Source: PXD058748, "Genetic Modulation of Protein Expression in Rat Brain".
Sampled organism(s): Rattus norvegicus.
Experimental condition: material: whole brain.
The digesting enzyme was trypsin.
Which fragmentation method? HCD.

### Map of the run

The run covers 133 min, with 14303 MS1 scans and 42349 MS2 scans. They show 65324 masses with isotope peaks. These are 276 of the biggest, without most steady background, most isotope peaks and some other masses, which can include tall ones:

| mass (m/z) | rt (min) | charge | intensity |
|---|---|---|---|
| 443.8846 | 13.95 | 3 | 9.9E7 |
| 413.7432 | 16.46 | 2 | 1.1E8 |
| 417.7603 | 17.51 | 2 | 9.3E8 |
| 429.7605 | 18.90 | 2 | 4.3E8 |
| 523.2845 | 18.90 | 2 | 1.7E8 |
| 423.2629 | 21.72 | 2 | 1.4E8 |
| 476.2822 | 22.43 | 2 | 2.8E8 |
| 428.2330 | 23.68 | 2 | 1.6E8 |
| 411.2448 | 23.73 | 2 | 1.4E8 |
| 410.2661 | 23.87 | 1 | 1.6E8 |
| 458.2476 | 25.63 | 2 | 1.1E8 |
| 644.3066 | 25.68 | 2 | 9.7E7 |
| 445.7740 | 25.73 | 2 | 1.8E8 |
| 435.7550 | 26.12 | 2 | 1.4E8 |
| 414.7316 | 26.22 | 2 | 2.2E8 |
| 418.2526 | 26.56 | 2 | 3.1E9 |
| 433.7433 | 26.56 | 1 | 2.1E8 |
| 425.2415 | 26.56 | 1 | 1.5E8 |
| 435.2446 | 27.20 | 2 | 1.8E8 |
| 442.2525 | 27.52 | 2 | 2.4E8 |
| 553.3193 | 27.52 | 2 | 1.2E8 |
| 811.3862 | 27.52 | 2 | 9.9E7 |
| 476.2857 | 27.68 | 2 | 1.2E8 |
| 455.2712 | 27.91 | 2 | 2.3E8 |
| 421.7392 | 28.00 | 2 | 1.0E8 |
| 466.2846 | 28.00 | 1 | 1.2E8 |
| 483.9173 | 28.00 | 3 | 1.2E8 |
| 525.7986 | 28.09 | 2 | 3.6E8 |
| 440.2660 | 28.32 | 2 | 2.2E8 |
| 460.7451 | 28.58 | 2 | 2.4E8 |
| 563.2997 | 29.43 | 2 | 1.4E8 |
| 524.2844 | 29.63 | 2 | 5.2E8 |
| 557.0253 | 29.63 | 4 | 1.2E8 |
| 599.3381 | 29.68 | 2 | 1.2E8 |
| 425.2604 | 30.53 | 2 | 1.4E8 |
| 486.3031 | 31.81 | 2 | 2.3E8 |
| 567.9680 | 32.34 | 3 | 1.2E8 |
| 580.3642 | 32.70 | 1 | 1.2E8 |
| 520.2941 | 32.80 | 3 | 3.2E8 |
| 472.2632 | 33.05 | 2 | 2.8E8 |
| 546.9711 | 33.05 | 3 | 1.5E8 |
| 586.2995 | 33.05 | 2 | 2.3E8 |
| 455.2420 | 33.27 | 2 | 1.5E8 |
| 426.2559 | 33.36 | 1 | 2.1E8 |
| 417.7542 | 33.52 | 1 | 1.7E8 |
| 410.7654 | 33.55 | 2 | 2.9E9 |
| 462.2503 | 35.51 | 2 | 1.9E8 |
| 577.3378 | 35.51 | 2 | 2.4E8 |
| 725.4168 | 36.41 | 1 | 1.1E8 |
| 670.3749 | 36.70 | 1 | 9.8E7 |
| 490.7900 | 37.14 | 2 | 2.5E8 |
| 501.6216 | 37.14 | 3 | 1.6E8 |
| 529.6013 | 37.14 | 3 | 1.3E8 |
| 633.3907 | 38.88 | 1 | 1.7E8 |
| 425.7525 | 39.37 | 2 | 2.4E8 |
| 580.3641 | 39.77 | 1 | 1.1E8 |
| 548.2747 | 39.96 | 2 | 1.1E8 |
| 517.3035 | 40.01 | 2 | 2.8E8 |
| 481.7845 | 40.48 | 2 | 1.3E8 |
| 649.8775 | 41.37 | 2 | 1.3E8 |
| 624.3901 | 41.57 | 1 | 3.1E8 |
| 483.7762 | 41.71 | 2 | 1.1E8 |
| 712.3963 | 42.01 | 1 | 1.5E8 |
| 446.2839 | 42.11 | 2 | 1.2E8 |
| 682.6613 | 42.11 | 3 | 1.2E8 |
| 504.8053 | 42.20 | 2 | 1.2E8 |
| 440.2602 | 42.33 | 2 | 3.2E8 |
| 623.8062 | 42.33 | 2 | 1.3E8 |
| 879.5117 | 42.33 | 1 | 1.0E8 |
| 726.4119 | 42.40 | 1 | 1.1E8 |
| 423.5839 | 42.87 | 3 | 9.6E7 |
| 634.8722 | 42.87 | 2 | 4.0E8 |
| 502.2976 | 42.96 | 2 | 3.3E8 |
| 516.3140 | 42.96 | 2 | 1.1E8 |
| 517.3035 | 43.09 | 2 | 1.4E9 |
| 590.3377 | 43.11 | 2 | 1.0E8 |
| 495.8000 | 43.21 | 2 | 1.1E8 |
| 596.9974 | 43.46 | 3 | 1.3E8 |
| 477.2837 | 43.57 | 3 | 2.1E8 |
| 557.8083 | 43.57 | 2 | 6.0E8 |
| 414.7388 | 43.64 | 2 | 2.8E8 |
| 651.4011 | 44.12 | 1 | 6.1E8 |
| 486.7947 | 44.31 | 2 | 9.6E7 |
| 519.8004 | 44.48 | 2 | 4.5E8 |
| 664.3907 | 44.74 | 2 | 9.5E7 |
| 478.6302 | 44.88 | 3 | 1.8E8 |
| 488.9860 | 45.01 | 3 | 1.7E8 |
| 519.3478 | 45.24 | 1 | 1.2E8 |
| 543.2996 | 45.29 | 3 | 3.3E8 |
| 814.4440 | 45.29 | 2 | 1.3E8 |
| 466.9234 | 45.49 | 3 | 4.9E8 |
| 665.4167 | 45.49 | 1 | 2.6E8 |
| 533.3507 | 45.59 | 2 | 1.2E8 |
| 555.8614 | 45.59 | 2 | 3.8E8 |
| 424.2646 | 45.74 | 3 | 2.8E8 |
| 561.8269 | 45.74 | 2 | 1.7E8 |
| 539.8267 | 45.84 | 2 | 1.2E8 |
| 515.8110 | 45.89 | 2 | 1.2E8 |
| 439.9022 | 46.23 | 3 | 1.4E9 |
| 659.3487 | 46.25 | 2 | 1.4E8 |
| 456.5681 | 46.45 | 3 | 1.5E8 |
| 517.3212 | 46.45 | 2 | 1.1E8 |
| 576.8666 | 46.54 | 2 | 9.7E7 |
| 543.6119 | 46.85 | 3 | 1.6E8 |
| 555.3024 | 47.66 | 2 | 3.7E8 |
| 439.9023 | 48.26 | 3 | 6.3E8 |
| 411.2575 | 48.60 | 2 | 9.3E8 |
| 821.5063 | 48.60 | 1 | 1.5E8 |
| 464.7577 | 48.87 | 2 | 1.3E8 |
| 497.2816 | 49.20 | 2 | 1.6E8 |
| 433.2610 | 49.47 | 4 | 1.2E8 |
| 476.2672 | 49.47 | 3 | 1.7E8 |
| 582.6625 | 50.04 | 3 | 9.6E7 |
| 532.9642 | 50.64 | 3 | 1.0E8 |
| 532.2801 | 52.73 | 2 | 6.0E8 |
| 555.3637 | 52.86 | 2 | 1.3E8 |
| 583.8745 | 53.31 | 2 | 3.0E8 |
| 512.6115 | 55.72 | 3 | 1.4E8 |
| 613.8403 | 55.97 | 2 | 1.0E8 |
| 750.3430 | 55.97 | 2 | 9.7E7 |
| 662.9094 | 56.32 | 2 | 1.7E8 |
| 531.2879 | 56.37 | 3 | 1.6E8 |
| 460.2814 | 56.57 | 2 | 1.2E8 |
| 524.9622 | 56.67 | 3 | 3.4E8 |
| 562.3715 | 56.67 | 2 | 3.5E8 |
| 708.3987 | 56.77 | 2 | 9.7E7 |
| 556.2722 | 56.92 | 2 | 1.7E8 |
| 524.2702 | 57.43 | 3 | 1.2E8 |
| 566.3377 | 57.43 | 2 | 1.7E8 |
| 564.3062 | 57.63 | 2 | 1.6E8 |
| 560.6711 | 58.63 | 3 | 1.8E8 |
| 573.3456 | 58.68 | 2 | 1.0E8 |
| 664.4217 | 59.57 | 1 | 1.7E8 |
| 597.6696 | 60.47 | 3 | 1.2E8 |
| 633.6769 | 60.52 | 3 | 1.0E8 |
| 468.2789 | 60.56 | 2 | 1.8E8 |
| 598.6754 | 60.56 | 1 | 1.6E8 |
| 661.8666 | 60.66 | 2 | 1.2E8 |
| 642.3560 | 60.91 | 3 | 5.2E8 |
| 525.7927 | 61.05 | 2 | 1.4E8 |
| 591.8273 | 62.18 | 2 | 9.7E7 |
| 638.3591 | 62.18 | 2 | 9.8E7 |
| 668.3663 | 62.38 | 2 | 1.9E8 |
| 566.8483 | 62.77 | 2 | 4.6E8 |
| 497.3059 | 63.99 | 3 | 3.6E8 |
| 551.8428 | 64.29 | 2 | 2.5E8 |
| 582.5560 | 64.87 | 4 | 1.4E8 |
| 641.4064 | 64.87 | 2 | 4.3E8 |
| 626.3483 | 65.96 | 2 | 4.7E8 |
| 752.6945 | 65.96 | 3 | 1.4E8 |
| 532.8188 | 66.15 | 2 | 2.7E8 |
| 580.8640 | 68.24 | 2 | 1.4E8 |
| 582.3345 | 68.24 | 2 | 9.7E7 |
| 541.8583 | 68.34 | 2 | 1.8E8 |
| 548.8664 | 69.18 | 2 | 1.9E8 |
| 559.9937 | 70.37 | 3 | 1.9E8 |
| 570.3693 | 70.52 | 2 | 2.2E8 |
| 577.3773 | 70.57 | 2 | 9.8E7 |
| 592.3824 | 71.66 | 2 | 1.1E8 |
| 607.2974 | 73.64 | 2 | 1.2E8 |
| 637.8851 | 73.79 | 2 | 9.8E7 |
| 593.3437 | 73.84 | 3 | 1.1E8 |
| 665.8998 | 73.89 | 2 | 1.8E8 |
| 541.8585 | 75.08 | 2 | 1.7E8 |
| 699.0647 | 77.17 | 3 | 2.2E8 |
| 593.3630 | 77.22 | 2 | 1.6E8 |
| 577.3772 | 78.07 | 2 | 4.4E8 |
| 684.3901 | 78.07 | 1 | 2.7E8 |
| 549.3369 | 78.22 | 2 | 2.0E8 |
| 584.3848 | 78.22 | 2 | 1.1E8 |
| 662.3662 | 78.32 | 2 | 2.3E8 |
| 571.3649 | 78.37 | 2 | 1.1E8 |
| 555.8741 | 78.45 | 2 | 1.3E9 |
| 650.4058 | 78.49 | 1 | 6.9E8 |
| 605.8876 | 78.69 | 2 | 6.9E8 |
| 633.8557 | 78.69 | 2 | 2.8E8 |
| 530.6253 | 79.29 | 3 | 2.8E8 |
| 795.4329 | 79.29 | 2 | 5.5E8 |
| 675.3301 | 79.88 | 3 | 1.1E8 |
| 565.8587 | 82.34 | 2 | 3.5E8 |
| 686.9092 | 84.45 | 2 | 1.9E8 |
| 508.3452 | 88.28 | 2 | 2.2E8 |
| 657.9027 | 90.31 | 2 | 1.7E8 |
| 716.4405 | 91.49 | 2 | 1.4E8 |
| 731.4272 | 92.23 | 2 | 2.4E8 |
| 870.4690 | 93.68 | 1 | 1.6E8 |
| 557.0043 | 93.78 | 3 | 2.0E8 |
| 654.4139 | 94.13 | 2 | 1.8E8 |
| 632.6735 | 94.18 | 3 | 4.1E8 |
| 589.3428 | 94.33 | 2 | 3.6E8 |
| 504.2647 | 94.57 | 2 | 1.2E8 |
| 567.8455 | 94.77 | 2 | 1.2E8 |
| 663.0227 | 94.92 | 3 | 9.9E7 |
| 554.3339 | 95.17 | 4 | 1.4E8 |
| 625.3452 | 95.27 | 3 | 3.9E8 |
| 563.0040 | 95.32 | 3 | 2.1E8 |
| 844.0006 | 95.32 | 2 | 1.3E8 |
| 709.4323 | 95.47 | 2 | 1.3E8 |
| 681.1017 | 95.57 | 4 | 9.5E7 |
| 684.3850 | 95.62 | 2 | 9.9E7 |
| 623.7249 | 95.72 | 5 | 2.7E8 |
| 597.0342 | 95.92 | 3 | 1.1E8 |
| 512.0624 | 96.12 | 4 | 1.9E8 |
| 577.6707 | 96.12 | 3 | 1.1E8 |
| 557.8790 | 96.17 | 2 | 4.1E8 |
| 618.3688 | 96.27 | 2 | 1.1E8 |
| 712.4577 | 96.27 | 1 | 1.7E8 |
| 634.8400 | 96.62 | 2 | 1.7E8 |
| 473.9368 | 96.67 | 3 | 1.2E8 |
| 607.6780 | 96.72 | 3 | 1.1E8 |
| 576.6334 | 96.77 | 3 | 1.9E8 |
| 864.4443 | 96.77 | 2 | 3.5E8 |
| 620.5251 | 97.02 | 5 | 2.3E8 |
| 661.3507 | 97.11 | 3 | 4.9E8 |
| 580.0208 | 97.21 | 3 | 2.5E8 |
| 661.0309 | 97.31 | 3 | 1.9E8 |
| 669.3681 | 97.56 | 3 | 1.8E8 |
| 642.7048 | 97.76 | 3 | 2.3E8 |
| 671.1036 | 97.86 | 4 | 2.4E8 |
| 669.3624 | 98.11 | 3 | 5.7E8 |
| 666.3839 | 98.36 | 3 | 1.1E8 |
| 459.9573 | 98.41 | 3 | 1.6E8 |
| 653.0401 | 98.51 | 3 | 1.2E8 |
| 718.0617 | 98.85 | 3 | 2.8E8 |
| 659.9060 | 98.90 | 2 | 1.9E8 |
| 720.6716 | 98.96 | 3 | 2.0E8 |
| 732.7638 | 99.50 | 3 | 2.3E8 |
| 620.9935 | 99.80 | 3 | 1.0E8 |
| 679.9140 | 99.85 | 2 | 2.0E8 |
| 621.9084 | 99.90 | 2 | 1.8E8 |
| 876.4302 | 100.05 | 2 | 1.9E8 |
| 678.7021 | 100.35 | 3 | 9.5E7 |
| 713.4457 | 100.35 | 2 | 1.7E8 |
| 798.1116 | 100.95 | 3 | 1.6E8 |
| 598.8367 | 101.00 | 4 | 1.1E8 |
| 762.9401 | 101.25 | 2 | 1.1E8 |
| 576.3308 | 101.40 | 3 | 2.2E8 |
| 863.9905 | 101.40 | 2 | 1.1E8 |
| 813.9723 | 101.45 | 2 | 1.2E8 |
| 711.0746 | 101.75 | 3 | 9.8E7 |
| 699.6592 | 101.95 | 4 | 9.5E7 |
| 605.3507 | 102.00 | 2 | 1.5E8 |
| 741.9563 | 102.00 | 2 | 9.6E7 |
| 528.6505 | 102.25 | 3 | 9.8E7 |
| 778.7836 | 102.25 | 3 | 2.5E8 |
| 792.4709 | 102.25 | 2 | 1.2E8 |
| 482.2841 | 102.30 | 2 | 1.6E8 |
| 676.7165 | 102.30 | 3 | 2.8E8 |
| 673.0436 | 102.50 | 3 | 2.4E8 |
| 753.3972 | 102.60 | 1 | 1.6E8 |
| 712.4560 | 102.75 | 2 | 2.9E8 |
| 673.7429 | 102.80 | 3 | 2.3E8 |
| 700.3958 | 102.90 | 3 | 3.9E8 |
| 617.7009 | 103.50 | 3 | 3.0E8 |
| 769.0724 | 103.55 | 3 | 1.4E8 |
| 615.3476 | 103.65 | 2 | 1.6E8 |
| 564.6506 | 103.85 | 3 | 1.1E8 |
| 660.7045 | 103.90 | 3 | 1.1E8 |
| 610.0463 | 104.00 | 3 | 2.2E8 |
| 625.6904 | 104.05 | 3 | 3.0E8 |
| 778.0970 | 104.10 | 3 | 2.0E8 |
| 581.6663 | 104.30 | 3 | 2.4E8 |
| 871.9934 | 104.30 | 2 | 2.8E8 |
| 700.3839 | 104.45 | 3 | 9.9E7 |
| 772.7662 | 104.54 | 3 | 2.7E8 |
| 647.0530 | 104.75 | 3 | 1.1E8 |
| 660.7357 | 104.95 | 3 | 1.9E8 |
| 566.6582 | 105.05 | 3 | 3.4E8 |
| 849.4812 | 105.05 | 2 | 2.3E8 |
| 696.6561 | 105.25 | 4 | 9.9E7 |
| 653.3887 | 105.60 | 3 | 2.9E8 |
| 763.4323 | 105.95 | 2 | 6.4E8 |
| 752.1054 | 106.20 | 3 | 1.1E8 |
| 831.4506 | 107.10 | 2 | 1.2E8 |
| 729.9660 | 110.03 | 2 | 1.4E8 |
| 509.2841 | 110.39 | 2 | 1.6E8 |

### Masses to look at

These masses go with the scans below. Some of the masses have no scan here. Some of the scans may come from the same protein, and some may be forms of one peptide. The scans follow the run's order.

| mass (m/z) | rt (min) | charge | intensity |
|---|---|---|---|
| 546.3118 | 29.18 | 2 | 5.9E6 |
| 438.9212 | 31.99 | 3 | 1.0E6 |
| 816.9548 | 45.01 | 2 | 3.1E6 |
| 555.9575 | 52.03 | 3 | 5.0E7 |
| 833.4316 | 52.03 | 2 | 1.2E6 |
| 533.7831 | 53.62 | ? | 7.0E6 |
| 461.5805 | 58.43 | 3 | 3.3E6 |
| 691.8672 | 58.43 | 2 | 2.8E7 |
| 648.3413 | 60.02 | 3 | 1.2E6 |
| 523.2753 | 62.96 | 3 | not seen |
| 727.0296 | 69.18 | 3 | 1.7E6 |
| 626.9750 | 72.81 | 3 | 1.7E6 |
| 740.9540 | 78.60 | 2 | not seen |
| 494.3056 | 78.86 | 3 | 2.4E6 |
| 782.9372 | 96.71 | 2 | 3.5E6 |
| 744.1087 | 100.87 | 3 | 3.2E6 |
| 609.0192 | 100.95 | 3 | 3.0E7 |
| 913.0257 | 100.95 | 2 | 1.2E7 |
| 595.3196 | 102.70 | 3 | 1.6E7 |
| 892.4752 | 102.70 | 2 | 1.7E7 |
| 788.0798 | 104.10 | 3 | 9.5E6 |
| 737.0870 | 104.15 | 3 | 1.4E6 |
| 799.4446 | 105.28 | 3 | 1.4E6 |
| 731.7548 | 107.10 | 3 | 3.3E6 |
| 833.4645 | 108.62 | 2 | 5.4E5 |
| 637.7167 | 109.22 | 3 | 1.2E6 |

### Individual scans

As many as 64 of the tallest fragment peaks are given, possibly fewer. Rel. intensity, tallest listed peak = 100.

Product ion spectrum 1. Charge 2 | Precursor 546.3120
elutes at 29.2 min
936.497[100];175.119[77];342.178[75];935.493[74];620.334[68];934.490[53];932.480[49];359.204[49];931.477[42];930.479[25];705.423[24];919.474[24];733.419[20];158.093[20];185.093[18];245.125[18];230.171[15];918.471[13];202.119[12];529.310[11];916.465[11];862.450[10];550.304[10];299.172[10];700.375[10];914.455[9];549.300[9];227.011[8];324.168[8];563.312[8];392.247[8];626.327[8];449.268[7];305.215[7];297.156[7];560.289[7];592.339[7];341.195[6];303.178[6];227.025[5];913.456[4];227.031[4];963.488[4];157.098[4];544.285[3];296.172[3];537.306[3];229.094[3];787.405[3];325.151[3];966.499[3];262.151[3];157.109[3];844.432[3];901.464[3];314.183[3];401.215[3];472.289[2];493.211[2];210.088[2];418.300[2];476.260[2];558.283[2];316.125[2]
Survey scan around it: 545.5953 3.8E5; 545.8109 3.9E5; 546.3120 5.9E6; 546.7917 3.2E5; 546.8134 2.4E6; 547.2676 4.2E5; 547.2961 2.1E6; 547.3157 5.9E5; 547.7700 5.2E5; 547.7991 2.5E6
Labelled peaks: y(1) = 175.119, y(2) = 262.151, y(3) = 359.204, y(4) = 472.289, y(5) = 529.310, y(7) = 700.375, b(1) = 392.247, b(2) = 449.268, b(3) = 563.312, b(4) = 620.334, b(5) = 733.419, y(1)-H2O = 157.109, y(1)-NH3 = 158.093, y(2)-NH3 = 245.125, y(3)-H2O = 341.195, y(3)-NH3 = 342.178, y(6)-NH3 = 626.327, a(4) = 592.339, a(5) = 705.423, p-H2O++ = 537.306, int GNG = 229.094, intact tag = 305.215
Sequence: [+304.2071]-SGNGIPSR
Match probability: 99%
Not ruled out: none

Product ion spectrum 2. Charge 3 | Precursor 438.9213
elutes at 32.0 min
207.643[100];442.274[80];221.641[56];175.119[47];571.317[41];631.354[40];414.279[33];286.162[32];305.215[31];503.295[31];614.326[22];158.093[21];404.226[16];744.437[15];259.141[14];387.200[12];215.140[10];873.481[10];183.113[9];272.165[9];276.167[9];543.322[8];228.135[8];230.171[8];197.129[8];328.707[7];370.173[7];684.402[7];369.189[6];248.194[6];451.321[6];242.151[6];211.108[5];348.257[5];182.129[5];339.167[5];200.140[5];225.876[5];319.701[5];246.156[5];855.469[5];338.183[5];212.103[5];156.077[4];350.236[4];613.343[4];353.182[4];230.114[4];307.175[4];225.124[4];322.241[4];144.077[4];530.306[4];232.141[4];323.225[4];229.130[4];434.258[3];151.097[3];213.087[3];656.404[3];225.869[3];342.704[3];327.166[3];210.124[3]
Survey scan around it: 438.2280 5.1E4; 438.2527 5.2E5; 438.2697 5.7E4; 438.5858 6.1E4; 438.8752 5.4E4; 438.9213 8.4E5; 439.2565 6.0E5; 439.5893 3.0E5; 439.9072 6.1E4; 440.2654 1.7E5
Labelled peaks: y(1) = 175.119, y(2) = 276.167, y(3) = 404.226, y(4) = 503.295, y(5) = 631.354, y(6) = 744.437, y(7) = 873.481, b(1) = 442.274, b(1)++ = 221.641, b(2) = 571.317, b(2)++ = 286.162, b(3) = 684.402, b(3)++ = 342.704, y(1)-NH3 = 158.093, y(2)-NH3 = 259.141, y(3)-NH3 = 387.200, y(5)-H2O = 613.343, y(5)-NH3 = 614.326, y(5)-H2O++ = 307.175, y(7)-H2O = 855.469, a(1) = 414.279, a(2) = 543.322, a(3) = 656.404, int QV-CO = 200.140, int QT-H2O = 212.103, int QV = 228.135, int QT = 230.114, int IQ = 242.151, intact tag = 305.215
Sequence: [+304.2071]-HEIQVQTR
Match probability: 99%
Not ruled out: none

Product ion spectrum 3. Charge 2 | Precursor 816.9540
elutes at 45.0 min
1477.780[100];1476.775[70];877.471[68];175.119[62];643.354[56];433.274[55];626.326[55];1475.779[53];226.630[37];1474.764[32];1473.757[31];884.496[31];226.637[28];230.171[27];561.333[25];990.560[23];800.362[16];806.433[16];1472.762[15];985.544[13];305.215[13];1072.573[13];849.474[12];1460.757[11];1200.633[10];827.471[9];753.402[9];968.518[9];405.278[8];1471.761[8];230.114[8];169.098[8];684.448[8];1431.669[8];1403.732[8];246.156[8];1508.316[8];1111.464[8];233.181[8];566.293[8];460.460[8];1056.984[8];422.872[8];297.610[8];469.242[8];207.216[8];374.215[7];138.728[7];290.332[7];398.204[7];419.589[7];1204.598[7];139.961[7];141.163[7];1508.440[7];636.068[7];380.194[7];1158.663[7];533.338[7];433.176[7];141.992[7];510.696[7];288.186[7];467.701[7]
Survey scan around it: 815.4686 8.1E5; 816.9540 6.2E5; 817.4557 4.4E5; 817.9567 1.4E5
Labelled peaks: y(1) = 175.119, y(2) = 246.156, y(3) = 374.215, y(6) = 643.354, y(8) = 827.471, y(9) = 884.496, y(10) = 985.544, y(11) = 1072.573, y(12) = 1200.633, b(1) = 433.274, b(2) = 561.333, b(5) = 806.433, b(6) = 877.471, b(7) = 990.560, y(6)-NH3 = 626.326, y(10)-NH3 = 968.518, a(1) = 405.278, a(2) = 533.338, a(6) = 849.474, int PA = 169.098, int TQ = 230.114, int PATQ = 398.204, int PATQA = 469.242, intact tag = 305.215
Sequence: [+304.2071]-QQSTGAIPATQAR
Match probability: 99%
Not ruled out: none

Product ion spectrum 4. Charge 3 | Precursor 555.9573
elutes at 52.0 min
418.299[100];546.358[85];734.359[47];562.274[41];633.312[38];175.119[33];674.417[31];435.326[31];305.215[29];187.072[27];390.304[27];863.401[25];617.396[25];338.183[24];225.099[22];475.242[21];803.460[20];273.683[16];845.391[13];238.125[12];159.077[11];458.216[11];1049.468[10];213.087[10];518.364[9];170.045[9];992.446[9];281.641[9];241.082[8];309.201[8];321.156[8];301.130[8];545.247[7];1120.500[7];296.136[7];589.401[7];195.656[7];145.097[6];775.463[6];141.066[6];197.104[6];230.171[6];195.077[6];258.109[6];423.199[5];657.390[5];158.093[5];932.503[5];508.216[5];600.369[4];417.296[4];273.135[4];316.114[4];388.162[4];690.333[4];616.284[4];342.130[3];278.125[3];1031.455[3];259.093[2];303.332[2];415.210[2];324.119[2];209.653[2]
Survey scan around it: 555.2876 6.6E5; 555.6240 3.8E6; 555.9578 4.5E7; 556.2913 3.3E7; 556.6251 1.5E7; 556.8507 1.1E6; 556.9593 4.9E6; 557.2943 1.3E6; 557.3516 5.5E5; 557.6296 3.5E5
Labelled peaks: y(1) = 175.119, y(2) = 338.183, y(3) = 475.242, y(3)++ = 238.125, y(4) = 562.274, y(4)++ = 281.641, y(5) = 633.312, y(6) = 734.359, y(7) = 863.401, y(8) = 992.446, y(9) = 1049.468, y(10) = 1120.500, b(1) = 418.299, b(2) = 546.358, b(3) = 617.396, b(4) = 674.417, b(5) = 803.460, b(6) = 932.503, y(1)-NH3 = 158.093, y(2)-NH3 = 321.156, y(3)-NH3 = 458.216, y(4)-NH3 = 545.247, y(5)-NH3 = 616.284, y(7)-H2O = 845.391, y(7)-H2O++ = 423.199, y(9)-H2O = 1031.455, b(3)-NH3 = 600.369, b(4)-NH3 = 657.390, a(1) = 390.304, a(2) = 518.364, a(3) = 589.401, a(5) = 775.463, int AS-H2O = 141.066, int AS = 159.077, int GE = 187.072, int SH-CO = 197.104, int SH = 225.099, int EE-H2O = 241.082, int AGE = 258.109, int EE = 259.093, int HY-CO = 273.135, int ASH-H2O = 278.125, int ASH = 296.136, int HY = 301.130, int GEE = 316.114, int SHY = 388.162, intact tag = 305.215
Sequence: [+304.2071]-LQAGEETASHYR
Match probability: 99%
Not ruled out: none

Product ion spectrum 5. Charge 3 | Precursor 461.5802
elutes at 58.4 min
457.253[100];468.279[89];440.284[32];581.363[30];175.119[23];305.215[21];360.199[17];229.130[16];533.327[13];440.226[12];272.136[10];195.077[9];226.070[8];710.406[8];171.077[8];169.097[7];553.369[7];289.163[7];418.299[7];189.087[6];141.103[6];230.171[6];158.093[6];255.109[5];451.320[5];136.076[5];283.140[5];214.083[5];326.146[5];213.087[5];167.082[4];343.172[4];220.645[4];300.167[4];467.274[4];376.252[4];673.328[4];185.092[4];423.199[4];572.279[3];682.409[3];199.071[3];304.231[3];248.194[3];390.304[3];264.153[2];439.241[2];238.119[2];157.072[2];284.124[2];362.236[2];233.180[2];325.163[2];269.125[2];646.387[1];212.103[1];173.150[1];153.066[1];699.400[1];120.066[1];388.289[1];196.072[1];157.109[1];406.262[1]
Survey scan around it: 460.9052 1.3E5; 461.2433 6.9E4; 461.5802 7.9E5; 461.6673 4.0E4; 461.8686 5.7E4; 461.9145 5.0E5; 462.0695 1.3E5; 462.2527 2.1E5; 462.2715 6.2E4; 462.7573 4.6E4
Labelled peaks: y(1) = 175.119, y(2) = 289.163, y(3) = 360.199, y(4) = 457.253, y(4)++ = 229.130, y(5) = 572.279, y(6) = 673.328, b(1) = 468.279, b(2) = 581.363, b(3) = 710.406, y(1)-H2O = 157.109, y(1)-NH3 = 158.093, y(2)-NH3 = 272.136, y(3)-NH3 = 343.172, y(4)-H2O = 439.241, y(4)-NH3 = 440.226, a(1) = 440.284, a(2) = 553.369, a(3) = 682.409, int PA-CO = 141.103, int PA = 169.097, int DP-CO = 185.092, int DP = 213.087, int PAN = 283.140, int DPA = 284.124, imm Y = 136.076, intact tag = 305.215
Sequence: [+304.2071]-YIETDPANR
Match probability: 99%
Not ruled out: none

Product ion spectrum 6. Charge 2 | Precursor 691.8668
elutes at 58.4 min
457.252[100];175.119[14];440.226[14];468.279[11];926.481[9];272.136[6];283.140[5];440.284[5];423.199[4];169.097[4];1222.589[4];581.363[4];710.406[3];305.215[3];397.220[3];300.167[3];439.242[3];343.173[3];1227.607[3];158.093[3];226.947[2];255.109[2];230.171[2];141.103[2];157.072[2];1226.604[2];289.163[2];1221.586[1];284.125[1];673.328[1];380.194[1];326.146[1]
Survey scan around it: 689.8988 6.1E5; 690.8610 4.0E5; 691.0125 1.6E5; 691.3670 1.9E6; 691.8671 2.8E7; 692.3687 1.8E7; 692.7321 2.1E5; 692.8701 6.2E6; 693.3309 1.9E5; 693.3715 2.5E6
Same neutral mass as scan 5, in a different charge state and at about the same time. Recurring here: that scan's b(1), b(2), b(3), y(1), y(2), y(4) and y(6).
Labelled peaks: y(1) = 175.119, y(2) = 289.163, y(4) = 457.252, y(6) = 673.328, b(1) = 468.279, b(2) = 581.363, b(3) = 710.406, b(5) = 926.481, y(1)-NH3 = 158.093, y(2)-NH3 = 272.136, y(3)-NH3 = 343.173, y(4)-H2O = 439.242, y(4)-NH3 = 440.226, a(1) = 440.284, int PA-CO = 141.103, int PA = 169.097, int PAN = 283.140, int DPA = 284.125, intact tag = 305.215
Sequence: [+304.2071]-YIETDPANR
Match probability: 99%
Not ruled out: none

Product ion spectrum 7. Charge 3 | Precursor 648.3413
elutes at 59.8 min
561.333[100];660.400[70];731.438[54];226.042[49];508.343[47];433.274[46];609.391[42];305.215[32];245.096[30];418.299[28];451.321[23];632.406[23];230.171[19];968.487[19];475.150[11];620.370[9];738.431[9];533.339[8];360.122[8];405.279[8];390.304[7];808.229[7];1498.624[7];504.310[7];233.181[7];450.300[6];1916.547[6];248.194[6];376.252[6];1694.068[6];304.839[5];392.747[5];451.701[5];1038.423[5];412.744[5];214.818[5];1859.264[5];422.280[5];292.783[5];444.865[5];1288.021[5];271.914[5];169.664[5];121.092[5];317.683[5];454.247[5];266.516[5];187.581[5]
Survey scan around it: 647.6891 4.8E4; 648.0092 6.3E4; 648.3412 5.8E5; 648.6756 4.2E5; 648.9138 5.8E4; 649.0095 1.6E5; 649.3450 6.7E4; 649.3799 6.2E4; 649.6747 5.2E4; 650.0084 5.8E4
Labelled peaks: y(1) = 451.321, y(2) = 508.343, y(3) = 609.391, y(4) = 738.431, y(6) = 968.487, b(1) = 433.274, b(2) = 561.333, b(3) = 660.400, b(4) = 731.438, a(1) = 405.279, a(2) = 533.339, a(3) = 632.406, int PM[+15.9949] = 245.096, int PM[+15.9949]D = 360.122, int PM[+15.9949]DD = 475.150, intact tag = 305.215
Sequence: [+304.2071]-QQVAPM[+15.9949]DDETGK[+304.2071]
Match probability: 99%
Not ruled out: none

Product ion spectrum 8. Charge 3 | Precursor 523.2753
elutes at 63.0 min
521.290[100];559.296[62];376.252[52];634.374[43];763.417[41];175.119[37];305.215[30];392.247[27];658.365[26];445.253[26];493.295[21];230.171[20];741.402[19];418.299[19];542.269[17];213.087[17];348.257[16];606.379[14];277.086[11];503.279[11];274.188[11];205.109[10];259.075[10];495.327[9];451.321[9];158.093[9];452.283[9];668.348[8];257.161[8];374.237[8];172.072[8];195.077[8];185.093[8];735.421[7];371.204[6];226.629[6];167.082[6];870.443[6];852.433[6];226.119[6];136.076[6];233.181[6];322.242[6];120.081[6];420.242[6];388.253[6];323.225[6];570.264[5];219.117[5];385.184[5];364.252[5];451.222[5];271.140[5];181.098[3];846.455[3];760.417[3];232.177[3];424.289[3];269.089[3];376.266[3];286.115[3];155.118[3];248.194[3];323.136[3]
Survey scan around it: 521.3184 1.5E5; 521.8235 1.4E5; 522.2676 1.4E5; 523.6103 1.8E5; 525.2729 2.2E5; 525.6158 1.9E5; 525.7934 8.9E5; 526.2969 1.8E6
Labelled peaks: y(1) = 175.119, y(2) = 274.188, y(4) = 445.253, y(5) = 559.296, y(6) = 658.365, b(1) = 392.247, b(2) = 521.290, b(3) = 634.374, b(4) = 763.417, y(1)-NH3 = 158.093, y(2)-NH3 = 257.161, y(3)-NH3 = 371.204, y(5)-NH3 = 542.269, y(7)-CH4SO = 741.402, y(8)-CH4SO = 870.443, b(2)-H2O = 503.279, b(5)-CH4SO = 846.455, a(1) = 364.252, a(2) = 493.295, a(3) = 606.379, a(4) = 735.421, int NG = 172.072, int EM[+15.9949]-H2O = 259.075, int VNG = 271.140, int EM[+15.9949] = 277.086, int NGN = 286.115, int VNGN = 385.184, intact tag = 305.215
Sequence: [+304.2071]-SELEM[+15.9949]VNGNVR
Match probability: 99%
Not ruled out: none

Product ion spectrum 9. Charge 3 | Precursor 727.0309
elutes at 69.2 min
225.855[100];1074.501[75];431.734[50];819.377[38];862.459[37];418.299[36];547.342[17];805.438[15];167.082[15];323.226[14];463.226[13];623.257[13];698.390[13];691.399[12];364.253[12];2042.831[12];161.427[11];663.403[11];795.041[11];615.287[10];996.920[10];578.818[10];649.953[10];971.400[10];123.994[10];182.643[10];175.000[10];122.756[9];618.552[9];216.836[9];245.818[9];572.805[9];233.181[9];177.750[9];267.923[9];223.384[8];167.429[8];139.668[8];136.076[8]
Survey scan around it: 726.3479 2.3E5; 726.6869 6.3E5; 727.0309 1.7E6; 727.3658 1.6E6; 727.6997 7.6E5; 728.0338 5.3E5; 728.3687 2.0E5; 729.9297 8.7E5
Labelled peaks: y(5) = 463.226, y(6) = 623.257, y(8) = 819.377, y(11) = 1074.501, b(1) = 418.299, b(2) = 547.342, b(4) = 691.399, b(5) = 805.438, b(6) = 862.459, y(13)-NH3++ = 615.287, a(4) = 663.403
Sequence: [+304.2071]-IEGSNGAATPSAPVC[+57.0215]GSGSR
Match probability: 90%
Not ruled out: none

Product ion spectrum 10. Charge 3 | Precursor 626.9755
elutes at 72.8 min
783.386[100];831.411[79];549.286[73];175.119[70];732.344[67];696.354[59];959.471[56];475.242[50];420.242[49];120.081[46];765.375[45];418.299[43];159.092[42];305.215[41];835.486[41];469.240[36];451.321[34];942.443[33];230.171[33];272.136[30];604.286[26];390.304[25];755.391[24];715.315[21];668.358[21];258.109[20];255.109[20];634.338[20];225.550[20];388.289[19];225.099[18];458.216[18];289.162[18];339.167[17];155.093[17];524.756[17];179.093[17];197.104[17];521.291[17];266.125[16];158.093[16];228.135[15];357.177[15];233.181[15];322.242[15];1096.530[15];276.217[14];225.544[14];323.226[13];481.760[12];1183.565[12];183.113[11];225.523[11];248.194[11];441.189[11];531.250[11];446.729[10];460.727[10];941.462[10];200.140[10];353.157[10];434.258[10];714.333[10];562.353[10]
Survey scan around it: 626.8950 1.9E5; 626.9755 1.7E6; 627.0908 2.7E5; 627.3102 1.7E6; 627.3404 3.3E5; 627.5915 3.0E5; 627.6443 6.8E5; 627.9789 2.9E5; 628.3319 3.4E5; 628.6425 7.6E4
Labelled peaks: y(1) = 175.119, y(2) = 289.162, y(3) = 475.242, y(4) = 604.286, y(5) = 732.344, y(6) = 831.411, y(7) = 959.471, y(8) = 1096.530, y(9) = 1183.565, b(1) = 420.242, b(2) = 549.286, b(3) = 696.354, b(4) = 783.386, b(5)++ = 460.727, b(6)++ = 524.756, y(1)-NH3 = 158.093, y(2)-NH3 = 272.136, y(3)-NH3 = 458.216, y(5)-H2O = 714.333, y(5)-NH3 = 715.315, y(7)-H2O = 941.462, y(7)-NH3 = 942.443, b(4)-H2O = 765.375, a(2) = 521.291, a(3) = 668.358, a(4) = 755.391, int SH-CO = 197.104, int QV-CO = 200.140, int SH = 225.099, int QV = 228.135, int QE = 258.109, int HQ = 266.125, int VQE-H2O = 339.167, int SHQ = 353.157, int VQE = 357.177, imm F = 120.081, imm W = 159.092, intact tag = 305.215
Sequence: [+304.2071]-DEFSHQVQEWNR
Match probability: 99%
Not ruled out: none

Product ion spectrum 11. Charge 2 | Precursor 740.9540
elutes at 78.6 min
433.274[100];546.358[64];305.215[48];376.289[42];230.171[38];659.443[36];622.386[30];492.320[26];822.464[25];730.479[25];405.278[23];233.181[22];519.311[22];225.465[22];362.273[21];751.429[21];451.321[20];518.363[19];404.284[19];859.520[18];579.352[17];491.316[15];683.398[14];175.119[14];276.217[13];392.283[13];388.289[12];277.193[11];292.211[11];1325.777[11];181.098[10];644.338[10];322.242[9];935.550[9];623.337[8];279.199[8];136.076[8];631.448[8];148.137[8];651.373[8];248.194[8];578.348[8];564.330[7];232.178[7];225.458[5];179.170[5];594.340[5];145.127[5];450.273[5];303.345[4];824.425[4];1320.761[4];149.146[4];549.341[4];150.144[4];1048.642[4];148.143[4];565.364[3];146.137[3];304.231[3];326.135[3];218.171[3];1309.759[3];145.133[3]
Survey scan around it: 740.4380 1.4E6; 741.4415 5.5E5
Labelled peaks: y(1) = 451.321, y(2) = 565.364, y(3) = 622.386, y(4) = 751.429, y(5) = 822.464, y(6) = 935.550, y(7) = 1048.642, b(1) = 433.274, b(2) = 546.358, b(3) = 659.443, b(4) = 730.479, b(5) = 859.520, a(1) = 405.278, a(2) = 518.363, a(3) = 631.448, intact tag = 305.215
Sequence: [+304.2071]-QLLAEGNK[+304.2071]
Match probability: 99%
Not ruled out: none

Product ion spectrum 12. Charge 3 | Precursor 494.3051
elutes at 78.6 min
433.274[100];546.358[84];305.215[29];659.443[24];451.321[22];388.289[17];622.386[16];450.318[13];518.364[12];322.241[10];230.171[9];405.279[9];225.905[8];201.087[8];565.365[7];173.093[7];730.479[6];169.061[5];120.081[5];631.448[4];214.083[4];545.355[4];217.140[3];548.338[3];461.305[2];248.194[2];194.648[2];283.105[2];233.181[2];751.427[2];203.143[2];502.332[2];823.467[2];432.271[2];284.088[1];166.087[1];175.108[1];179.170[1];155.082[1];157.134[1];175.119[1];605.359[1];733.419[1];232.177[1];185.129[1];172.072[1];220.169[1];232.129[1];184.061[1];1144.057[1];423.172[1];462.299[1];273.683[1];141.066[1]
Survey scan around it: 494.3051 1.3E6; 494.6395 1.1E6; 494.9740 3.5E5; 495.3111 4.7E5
Same neutral mass as scan 11, at another charge and at about the same time. The peaks in common include scan 11's b(1), b(2), b(3), b(4), y(1), y(2), y(3) and y(4).
Labelled peaks: y(1) = 451.321, y(2) = 565.365, y(3) = 622.386, y(4) = 751.427, b(1) = 433.274, b(2) = 546.358, b(3) = 659.443, b(4) = 730.479, y(2)-NH3 = 548.338, y(3)-NH3 = 605.359, y(4)-H2O = 733.419, a(1) = 405.279, a(2) = 518.364, a(3) = 631.448, int LA-CO = 157.134, int GN = 172.072, int AE-CO = 173.093, int LA = 185.129, int AE = 201.087, intact tag = 305.215
Sequence: [+304.2071]-QLLAEGNK[+304.2071]
Match probability: 99%
Not ruled out: none

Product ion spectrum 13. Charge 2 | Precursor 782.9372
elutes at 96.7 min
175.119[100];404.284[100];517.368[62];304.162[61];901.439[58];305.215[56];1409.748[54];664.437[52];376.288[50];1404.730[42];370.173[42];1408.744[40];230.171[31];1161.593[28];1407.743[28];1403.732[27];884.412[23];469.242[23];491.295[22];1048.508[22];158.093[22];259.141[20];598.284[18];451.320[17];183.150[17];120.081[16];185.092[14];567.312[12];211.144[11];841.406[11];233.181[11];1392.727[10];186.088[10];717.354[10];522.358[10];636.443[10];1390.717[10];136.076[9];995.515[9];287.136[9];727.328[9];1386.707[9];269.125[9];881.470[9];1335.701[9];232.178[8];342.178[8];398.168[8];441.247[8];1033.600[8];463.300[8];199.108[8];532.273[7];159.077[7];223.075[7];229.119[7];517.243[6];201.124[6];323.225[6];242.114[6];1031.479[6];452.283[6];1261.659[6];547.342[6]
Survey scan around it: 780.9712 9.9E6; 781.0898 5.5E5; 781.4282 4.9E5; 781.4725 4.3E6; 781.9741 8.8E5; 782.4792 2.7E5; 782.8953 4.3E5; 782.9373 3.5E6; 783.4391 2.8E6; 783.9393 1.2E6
Labelled peaks: y(1) = 175.119, y(2) = 304.162, y(4) = 532.273, y(6) = 717.354, y(8) = 901.439, y(9) = 1048.508, y(10) = 1161.593, b(1) = 404.284, b(2) = 517.368, b(3) = 664.437, b(7) = 1033.600, y(1)-NH3 = 158.093, y(2)-NH3 = 287.136, y(8)-NH3 = 884.412, y(9)-NH3 = 1031.479, a(1) = 376.288, a(3) = 636.443, int PS = 185.092, int GQ = 186.088, int VE-CO = 201.124, int VE = 229.119, int PSG = 242.114, int PSGQ = 370.173, int PSGQV = 469.242, int PSGQVE = 598.284, imm F = 120.081, intact tag = 305.215
Sequence: [+304.2071]-VLFPSGQVEER
Match probability: 99%
Not ruled out: none

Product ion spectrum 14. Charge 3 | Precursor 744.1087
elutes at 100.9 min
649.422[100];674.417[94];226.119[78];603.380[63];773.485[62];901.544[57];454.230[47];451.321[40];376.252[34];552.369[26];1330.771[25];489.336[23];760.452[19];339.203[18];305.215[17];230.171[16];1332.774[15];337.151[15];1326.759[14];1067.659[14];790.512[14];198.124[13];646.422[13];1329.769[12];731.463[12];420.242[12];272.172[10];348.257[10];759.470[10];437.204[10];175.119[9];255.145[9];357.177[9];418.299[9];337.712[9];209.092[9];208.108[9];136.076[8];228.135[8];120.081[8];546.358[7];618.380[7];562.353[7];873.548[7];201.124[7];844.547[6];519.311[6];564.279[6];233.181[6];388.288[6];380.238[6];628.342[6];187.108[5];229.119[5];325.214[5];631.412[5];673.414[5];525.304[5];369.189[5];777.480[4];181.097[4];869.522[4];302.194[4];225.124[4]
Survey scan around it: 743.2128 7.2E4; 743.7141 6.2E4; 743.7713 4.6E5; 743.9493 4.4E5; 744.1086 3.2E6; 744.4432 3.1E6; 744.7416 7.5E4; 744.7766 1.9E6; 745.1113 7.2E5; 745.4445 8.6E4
Labelled peaks: y(1) = 451.321, y(2) = 552.369, y(3) = 649.422, y(3)++ = 325.214, y(4) = 777.480, y(9) = 1329.769, b(1) = 376.252, b(2) = 489.336, b(3) = 603.380, b(4) = 674.417, b(5) = 773.485, b(6) = 901.544, y(3)-H2O = 631.412, y(4)-H2O = 759.470, y(4)-NH3 = 760.452, y(4)-H2O++ = 380.238, a(1) = 348.257, a(4) = 646.422, a(6) = 873.548, int QP-CO = 198.124, int LD-CO = 201.124, int QP = 226.119, int LN = 228.135, int LD = 229.119, int PQL = 339.203, int QLD = 357.177, int PQLD = 454.230, intact tag = 305.215
Sequence: [+304.2071]-ALNAVQPQLDVQPTK[+304.2071]
Match probability: 99%
Not ruled out: none

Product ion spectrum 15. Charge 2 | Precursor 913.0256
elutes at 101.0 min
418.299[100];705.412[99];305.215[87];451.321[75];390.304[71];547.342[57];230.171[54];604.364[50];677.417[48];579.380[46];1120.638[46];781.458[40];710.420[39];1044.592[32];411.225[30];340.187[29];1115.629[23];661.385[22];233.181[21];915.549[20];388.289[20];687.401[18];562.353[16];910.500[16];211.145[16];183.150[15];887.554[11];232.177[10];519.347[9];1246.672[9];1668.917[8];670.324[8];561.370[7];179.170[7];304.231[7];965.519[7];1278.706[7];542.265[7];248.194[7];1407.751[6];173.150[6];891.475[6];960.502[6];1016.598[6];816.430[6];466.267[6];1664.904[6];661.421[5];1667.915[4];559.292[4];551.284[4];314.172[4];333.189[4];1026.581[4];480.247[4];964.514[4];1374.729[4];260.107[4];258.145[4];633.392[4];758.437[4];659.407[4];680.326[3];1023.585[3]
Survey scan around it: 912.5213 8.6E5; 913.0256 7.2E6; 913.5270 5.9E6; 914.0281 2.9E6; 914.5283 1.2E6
Labelled peaks: y(1) = 451.321, y(2) = 579.380, y(3) = 710.420, y(4) = 781.458, y(5) = 910.500, y(6) = 1023.585, y(7) = 1120.638, y(9) = 1278.706, y(10) = 1407.751, b(1) = 418.299, b(2) = 547.342, b(3) = 604.364, b(4) = 705.412, b(6) = 915.549, b(7) = 1044.592, b(8) = 1115.629, b(9) = 1246.672, b(10) = 1374.729, y(2)-H2O = 561.370, y(2)-NH3 = 562.353, b(4)-H2O = 687.401, b(7)-H2O = 1026.581, a(1) = 390.304, a(2) = 519.347, a(4) = 677.417, a(6) = 887.554, a(7) = 1016.598, int PL-CO = 183.150, int PL = 211.145, int MQ = 260.107, int LEA = 314.172, int PLE = 340.187, int PLEA = 411.225, int PLEAM = 542.265, int PLEAMQ = 670.324, intact tag = 305.215
Sequence: [+304.2071]-IEGTPLEAMQK[+304.2071]
Match probability: 99%
Not ruled out: none

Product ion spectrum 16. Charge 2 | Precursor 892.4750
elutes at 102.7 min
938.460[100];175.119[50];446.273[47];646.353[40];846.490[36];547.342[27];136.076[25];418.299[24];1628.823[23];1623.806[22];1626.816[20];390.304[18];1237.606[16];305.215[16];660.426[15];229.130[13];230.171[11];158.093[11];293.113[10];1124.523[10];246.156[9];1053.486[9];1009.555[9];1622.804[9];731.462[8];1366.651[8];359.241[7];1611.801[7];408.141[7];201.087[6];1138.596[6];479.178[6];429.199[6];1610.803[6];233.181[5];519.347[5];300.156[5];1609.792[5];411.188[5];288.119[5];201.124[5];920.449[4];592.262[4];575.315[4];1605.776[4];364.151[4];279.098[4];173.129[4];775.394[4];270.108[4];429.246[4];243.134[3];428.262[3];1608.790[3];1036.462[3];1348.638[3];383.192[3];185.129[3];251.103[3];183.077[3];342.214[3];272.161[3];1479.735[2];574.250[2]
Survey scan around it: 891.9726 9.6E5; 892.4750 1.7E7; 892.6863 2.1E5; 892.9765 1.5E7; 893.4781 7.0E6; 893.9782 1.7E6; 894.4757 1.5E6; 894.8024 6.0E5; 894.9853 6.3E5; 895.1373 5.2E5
Labelled peaks: y(1) = 175.119, y(2) = 246.156, y(3) = 359.241, y(4) = 446.273, y(5) = 575.315, y(6) = 646.353, y(7) = 775.394, y(8) = 938.460, y(9) = 1053.486, y(10) = 1124.523, y(11) = 1237.606, y(12) = 1366.651, b(1) = 418.299, b(2) = 547.342, b(3) = 660.426, b(4) = 731.462, b(5) = 846.490, b(6) = 1009.555, b(7) = 1138.596, y(1)-NH3 = 158.093, y(2)-NH3 = 229.130, y(3)-NH3 = 342.214, y(4)-H2O = 428.262, y(4)-NH3 = 429.246, y(8)-H2O = 920.449, y(9)-NH3 = 1036.462, y(12)-H2O = 1348.638, a(1) = 390.304, a(2) = 519.347, int SL-CO = 173.129, int EA-H2O = 183.077, int LA = 185.129, int EA = 201.087, int SL = 201.124, int EL = 243.134, int DY-CO = 251.103, int AES-H2O = 270.108, int SLA = 272.161, int DY = 279.098, int AES = 288.119, int YE = 293.113, int LAD = 300.156, int YEA = 364.151, int DYE = 408.141, int ELAD = 429.199, int ADYE = 479.178, imm Y = 136.076, intact tag = 305.215
Sequence: [+304.2071]-LELADYEAESLAR
Match probability: 99%
Not ruled out: none

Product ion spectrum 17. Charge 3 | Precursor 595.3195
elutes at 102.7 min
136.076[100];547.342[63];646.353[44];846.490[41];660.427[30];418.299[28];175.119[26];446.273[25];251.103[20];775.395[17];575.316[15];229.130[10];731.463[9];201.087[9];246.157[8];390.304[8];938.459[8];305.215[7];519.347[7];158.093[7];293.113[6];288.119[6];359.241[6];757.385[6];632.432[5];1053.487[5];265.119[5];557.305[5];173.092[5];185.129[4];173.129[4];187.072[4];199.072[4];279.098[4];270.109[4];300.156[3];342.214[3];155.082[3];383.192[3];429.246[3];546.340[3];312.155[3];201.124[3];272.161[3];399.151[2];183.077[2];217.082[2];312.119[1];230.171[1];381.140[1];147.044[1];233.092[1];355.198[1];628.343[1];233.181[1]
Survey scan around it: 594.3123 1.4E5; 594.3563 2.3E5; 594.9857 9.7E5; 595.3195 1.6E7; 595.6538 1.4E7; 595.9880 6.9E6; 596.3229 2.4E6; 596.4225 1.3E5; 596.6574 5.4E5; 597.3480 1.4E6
The same neutral mass as scan 16, at another charge and at about the same time. Shared peaks include scan 16's y(2), y(3), y(4), y(5), y(6), y(7), y(8) and y(9).
Labelled peaks: y(1) = 175.119, y(2) = 246.157, y(3) = 359.241, y(4) = 446.273, y(5) = 575.316, y(6) = 646.353, y(7) = 775.395, y(8) = 938.459, y(9) = 1053.487, b(1) = 418.299, b(2) = 547.342, b(3) = 660.427, b(4) = 731.463, b(5) = 846.490, y(1)-NH3 = 158.093, y(2)-NH3 = 229.130, y(3)-NH3 = 342.214, y(4)-NH3 = 429.246, y(5)-H2O = 557.305, y(6)-H2O = 628.343, y(7)-H2O = 757.385, a(1) = 390.304, a(2) = 519.347, a(3) = 632.432, int EA-CO = 173.092, int SL-CO = 173.129, int EA-H2O = 183.077, int LA = 185.129, int AD = 187.072, int ES-H2O = 199.072, int EA = 201.087, int SL = 201.124, int ES = 217.082, int DY-CO = 251.103, int YE-CO = 265.119, int AES-H2O = 270.109, int SLA = 272.161, int DY = 279.098, int AES = 288.119, int YE = 293.113, int LAD = 300.156, imm Y = 136.076, intact tag = 305.215
Sequence: [+304.2071]-LELADYEAESLAR
Match probability: 99%
Not ruled out: none

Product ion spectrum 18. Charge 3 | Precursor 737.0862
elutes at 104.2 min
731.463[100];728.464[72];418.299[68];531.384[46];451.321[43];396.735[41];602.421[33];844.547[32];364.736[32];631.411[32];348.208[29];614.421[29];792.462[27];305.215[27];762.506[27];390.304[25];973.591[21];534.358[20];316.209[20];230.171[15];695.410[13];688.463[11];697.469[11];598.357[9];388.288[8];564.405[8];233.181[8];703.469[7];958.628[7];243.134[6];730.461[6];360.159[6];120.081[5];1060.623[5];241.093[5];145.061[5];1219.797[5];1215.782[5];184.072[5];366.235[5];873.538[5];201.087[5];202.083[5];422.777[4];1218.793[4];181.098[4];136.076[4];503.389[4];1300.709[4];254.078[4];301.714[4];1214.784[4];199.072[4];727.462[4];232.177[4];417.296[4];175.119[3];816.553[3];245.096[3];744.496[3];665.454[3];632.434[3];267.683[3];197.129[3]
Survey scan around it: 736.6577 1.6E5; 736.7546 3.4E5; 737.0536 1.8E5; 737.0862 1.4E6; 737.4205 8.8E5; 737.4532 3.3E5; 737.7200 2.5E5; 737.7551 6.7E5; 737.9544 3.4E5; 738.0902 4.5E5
Labelled peaks: y(1) = 451.321, y(2) = 598.357, y(3) = 695.410, y(3)++ = 348.208, y(4) = 792.462, y(4)++ = 396.735, b(1) = 418.299, b(2) = 531.384, b(3) = 602.421, b(4) = 731.463, b(5) = 844.547, b(6) = 973.591, b(7) = 1060.623, y(2)-CH4SO = 534.358, y(3)-CH4SO = 631.411, y(3)-CH4SO++ = 316.209, y(4)-CH4SO = 728.464, y(4)-CH4SO++ = 364.736, b(11)-H2O = 1300.709, a(1) = 390.304, a(2) = 503.389, a(4) = 703.469, a(5) = 816.553, int SG = 145.061, int SGG-H2O = 184.072, int VP = 197.129, int AE = 201.087, int SGG = 202.083, int EL = 243.134, int PM[+15.9949] = 245.096, intact tag = 305.215
Sequence: [+304.2071]-IIAELESGGGSVPPM[+15.9949]K[+304.2071]
Match probability: 99%
Not ruled out: none

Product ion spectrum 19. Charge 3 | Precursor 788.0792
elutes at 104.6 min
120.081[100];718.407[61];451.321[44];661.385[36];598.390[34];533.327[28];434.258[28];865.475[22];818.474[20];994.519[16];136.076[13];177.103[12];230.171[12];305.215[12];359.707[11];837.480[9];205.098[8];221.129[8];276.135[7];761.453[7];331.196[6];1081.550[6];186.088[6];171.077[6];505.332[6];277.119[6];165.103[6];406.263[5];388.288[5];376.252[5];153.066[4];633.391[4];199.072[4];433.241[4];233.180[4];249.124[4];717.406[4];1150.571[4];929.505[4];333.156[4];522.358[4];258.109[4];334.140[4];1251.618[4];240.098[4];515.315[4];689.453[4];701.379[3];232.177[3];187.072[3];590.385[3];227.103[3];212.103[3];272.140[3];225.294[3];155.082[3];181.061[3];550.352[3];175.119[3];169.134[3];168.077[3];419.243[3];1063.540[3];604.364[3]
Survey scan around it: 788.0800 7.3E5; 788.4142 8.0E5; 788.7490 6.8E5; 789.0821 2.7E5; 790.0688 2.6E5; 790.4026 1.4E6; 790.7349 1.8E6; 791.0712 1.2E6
Labelled peaks: y(1) = 451.321, y(2) = 598.390, y(3) = 761.453, y(4) = 818.474, b(1) = 434.258, b(2) = 533.327, b(3) = 661.385, b(4) = 718.407, b(5) = 865.475, b(6) = 994.519, b(7) = 1081.550, y(5)-NH3 = 929.505, b(2)-H2O = 515.315, b(4)-NH3 = 701.379, b(7)-H2O = 1063.540, b(8)-H2O = 1150.571, b(9)-H2O = 1251.618, a(1) = 406.263, a(2) = 505.332, a(3) = 633.391, a(5) = 837.480, int GF-CO = 177.103, int QG = 186.088, int GF = 205.098, int TF-CO = 221.129, int TF = 249.124, int FQ = 276.135, int FE = 277.119, int QGF = 333.156, int GFE = 334.140, imm F = 120.081, imm Y = 136.076, intact tag = 305.215
Sequence: [+304.2071]-EVQGFESSTFQGYFK[+304.2071]
Match probability: 99%
Not ruled out: none

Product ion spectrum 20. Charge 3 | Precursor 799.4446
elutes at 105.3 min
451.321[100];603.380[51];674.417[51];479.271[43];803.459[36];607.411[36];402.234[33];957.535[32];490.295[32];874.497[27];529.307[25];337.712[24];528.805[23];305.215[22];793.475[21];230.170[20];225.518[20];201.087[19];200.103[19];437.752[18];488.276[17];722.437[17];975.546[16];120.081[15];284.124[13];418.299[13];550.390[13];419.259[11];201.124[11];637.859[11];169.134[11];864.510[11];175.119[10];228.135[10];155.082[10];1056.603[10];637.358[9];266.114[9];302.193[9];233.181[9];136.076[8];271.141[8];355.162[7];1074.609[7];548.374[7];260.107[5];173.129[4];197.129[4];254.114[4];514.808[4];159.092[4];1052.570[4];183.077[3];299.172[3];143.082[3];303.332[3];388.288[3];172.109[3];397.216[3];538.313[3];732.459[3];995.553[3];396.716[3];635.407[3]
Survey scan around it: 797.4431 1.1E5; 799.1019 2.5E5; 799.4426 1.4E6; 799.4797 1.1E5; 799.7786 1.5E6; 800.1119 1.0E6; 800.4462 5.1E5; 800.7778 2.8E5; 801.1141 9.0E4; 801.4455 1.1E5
Labelled peaks: y(1) = 451.321, y(2) = 550.390, y(3) = 607.411, y(4) = 722.437, y(5) = 793.475, y(6) = 864.510, y(7) = 995.553, y(8) = 1052.570, b(1) = 419.259, b(2) = 490.295, b(3) = 603.380, b(4) = 674.417, b(5) = 803.459, b(6) = 874.497, b(7) = 975.546, b(8) = 1074.609, b(7)-H2O = 957.535, b(8)-H2O = 1056.603, int AA = 143.082, int QA-CO = 172.109, int TV-CO = 173.129, int AE-H2O = 183.077, int QA = 200.103, int AE = 201.087, int TV = 201.124, int VQ = 228.135, int AGM = 260.107, int QAA = 271.141, int VQA = 299.172, intact tag = 305.215
Sequence: [+304.2071]-NALAEATVQAAGMAADGVK[+304.2071]
Match probability: 99%
Not ruled out: none

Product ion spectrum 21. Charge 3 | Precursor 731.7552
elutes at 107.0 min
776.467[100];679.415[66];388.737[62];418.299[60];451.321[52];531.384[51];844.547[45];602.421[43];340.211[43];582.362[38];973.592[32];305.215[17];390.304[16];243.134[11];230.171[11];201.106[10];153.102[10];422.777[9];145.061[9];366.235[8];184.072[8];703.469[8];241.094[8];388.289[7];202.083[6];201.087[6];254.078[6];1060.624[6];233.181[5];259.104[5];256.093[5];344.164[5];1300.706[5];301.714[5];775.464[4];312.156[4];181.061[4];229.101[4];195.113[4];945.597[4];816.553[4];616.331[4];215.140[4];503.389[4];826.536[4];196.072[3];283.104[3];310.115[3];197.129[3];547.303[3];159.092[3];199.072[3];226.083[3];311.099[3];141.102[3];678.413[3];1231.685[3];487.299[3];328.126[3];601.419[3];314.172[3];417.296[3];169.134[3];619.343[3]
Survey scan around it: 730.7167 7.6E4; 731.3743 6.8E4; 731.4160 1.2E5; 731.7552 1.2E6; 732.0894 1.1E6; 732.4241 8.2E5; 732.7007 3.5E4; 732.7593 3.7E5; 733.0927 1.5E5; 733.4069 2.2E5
Relative to scan 18, this peptide measures about 15.99 Da lighter. The peaks in common include that scan's b(1), b(2), b(3), b(5), b(6), b(7) and y(1). Moved by the same mass, divided by the ion's charge: that scan's y(2) to 582.362, y(3) to 679.415, y(3)++ to 340.211, y(4) to 776.467, y(4)++ to 388.737.
Labelled peaks: y(1) = 451.321, y(2) = 582.362, y(3) = 679.415, y(3)++ = 340.211, y(4) = 776.467, y(4)++ = 388.737, b(1) = 418.299, b(2) = 531.384, b(3) = 602.421, b(5) = 844.547, b(6) = 973.592, b(7) = 1060.624, b(10) = 1231.685, b(5)-H2O = 826.536, b(11)-H2O = 1300.706, a(1) = 390.304, a(2) = 503.389, a(5) = 816.553, a(6) = 945.597, int SG = 145.061, int VP-CO = 169.134, int SGG-H2O = 184.072, int PP = 195.113, int VP = 197.129, int AE = 201.087, int PM-CO = 201.106, int SGG = 202.083, int EL-CO = 215.140, int PM = 229.101, int EL = 243.134, int SGGG = 259.104, int IAE = 314.172, intact tag = 305.215
Sequence: [+304.2071]-IIAELESGGGSVPPMK[+304.2071]
Match probability: 99%
Not ruled out: none

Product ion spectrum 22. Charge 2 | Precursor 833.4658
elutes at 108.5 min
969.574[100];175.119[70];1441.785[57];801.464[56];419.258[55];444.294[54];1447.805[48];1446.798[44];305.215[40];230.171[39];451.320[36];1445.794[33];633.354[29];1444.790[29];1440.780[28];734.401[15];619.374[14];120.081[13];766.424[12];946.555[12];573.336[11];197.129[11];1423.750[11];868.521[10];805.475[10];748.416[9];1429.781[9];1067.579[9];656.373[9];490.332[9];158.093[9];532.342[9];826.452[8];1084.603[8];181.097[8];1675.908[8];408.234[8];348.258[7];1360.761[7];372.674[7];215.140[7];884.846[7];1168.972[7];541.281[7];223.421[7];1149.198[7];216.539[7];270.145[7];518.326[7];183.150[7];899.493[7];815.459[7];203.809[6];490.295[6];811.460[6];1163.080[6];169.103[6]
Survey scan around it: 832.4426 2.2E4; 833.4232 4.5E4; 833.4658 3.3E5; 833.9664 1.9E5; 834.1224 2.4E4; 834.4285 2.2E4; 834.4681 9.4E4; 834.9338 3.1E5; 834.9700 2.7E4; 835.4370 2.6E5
Labelled peaks: y(1) = 175.119, y(4) = 444.294, y(5) = 573.336, b(1) = 419.258, b(2) = 518.326, b(3) = 633.354, b(4) = 734.401, b(6) = 946.555, y(1)-NH3 = 158.093, y(6)-CH4SO = 656.373, y(8)-CH4SO = 868.521, y(9)-CH4SO = 969.574, y(10)-CH4SO = 1084.603, b(5)-H2O = 815.459, a(2) = 490.332, p-CH4SO++ = 801.464, intact tag = 305.215
Sequence: [+304.2071]-NVDTVLM[+15.9949]ELGVR
Match probability: 99%
Not ruled out: none

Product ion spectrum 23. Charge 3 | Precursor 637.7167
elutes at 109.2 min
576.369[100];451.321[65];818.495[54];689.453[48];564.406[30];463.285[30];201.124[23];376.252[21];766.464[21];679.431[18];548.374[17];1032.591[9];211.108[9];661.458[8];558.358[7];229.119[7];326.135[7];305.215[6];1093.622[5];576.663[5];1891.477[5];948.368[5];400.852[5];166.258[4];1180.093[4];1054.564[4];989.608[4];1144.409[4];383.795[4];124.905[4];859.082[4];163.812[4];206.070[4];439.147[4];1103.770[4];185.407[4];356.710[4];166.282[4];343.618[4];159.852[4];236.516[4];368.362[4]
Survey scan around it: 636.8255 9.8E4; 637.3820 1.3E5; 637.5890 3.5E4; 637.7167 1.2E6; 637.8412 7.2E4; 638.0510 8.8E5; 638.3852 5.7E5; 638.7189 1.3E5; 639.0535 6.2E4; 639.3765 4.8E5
Labelled peaks: y(1) = 451.321, y(2) = 564.406, y(3) = 679.431, y(4) = 766.464, b(1) = 376.252, b(2) = 463.285, b(3) = 576.369, b(4) = 689.453, b(5) = 818.495, b(7) = 1032.591, b(3)-H2O = 558.358, a(3) = 548.374, a(4) = 661.458, int SL = 201.124, int EV-H2O = 211.108, int EV = 229.119, intact tag = 305.215
Sequence: [+304.2071]-ASLIEVDLSDLK[+304.2071]
Match probability: 99%
Not ruled out: none

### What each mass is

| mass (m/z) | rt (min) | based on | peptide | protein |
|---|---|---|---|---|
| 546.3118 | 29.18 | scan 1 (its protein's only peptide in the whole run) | [+304.2071]-SGNGIPSR | Ube4a (rests on one peptide) |
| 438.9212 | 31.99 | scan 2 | [+304.2071]-HEIQVQTR | Eif2ak4 |
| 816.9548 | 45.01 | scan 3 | [+304.2071]-QQSTGAIPATQAR | Tom1 |
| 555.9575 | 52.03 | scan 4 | [+304.2071]-LQAGEETASHYR | Ncdn |
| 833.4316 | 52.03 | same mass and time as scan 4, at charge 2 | [+304.2071]-LQAGEETASHYR | Ncdn |
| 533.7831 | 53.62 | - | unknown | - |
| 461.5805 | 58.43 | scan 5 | [+304.2071]-YIETDPANR | Gsn |
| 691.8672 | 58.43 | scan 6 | [+304.2071]-YIETDPANR | Gsn |
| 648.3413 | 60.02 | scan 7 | [+304.2071]-QQVAPM[+15.9949]DDETGK[+304.2071] | Sptan1 |
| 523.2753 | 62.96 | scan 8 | [+304.2071]-SELEM[+15.9949]VNGNVR | Tom1 |
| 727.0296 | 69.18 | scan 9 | [+304.2071]-IEGSNGAATPSAPVC[+57.0215]GSGSR | Srcin1 |
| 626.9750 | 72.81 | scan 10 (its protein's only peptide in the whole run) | [+304.2071]-DEFSHQVQEWNR | Supt6h (rests on one peptide) |
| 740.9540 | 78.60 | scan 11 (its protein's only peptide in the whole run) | [+304.2071]-QLLAEGNK[+304.2071] | Pgm2 (rests on one peptide) |
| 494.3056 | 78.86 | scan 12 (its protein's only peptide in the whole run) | [+304.2071]-QLLAEGNK[+304.2071] | Pgm2 (rests on one peptide) |
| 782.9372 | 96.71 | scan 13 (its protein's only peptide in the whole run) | [+304.2071]-VLFPSGQVEER | Mrm3 (rests on one peptide) |
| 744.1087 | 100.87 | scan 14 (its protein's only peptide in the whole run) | [+304.2071]-ALNAVQPQLDVQPTK[+304.2071] | Lipt1 (rests on one peptide) |
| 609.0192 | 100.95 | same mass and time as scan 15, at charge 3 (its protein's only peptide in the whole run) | [+304.2071]-IEGTPLEAMQK[+304.2071] | Ndufb3 (rests on one peptide) |
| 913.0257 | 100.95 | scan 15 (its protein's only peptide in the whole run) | [+304.2071]-IEGTPLEAMQK[+304.2071] | Ndufb3 (rests on one peptide) |
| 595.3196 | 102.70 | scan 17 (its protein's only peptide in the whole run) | [+304.2071]-LELADYEAESLAR | Rgs7 (rests on one peptide) |
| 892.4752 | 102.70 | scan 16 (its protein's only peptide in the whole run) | [+304.2071]-LELADYEAESLAR | Rgs7 (rests on one peptide) |
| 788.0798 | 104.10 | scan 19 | [+304.2071]-EVQGFESSTFQGYFK[+304.2071] | Gsn |
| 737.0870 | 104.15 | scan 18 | [+304.2071]-IIAELESGGGSVPPM[+15.9949]K[+304.2071] | Srcin1 |
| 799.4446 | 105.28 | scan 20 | [+304.2071]-NALAEATVQAAGMAADGVK[+304.2071] | Vps13a |
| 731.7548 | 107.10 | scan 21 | [+304.2071]-IIAELESGGGSVPPMK[+304.2071] | Srcin1 |
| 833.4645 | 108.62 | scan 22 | [+304.2071]-NVDTVLM[+15.9949]ELGVR | Exoc5 |
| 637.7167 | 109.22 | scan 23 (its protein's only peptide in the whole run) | [+304.2071]-ASLIEVDLSDLK[+304.2071] | Camsap1 (rests on one peptide) |

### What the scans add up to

- Scans 3 and 8: 2 peptides of Target of myb1 homolog (Chicken) (Tom1, Q5XI21). These scans cover residues 222-232 and 403-415 of its 492 residues.
- Scans 5, 6 and 19: 2 peptides of Gelsolin (Gsn, Q68FP1). These scans cover residues 146-160 and 728-736 of its 780 residues.
- Scans 9, 18 and 21: 2 peptides of SRC kinase signaling inhibitor 1 (Srcin1, Q9QXY2). These scans cover residues 634-653 and 1119-1134 of its 1197 residues.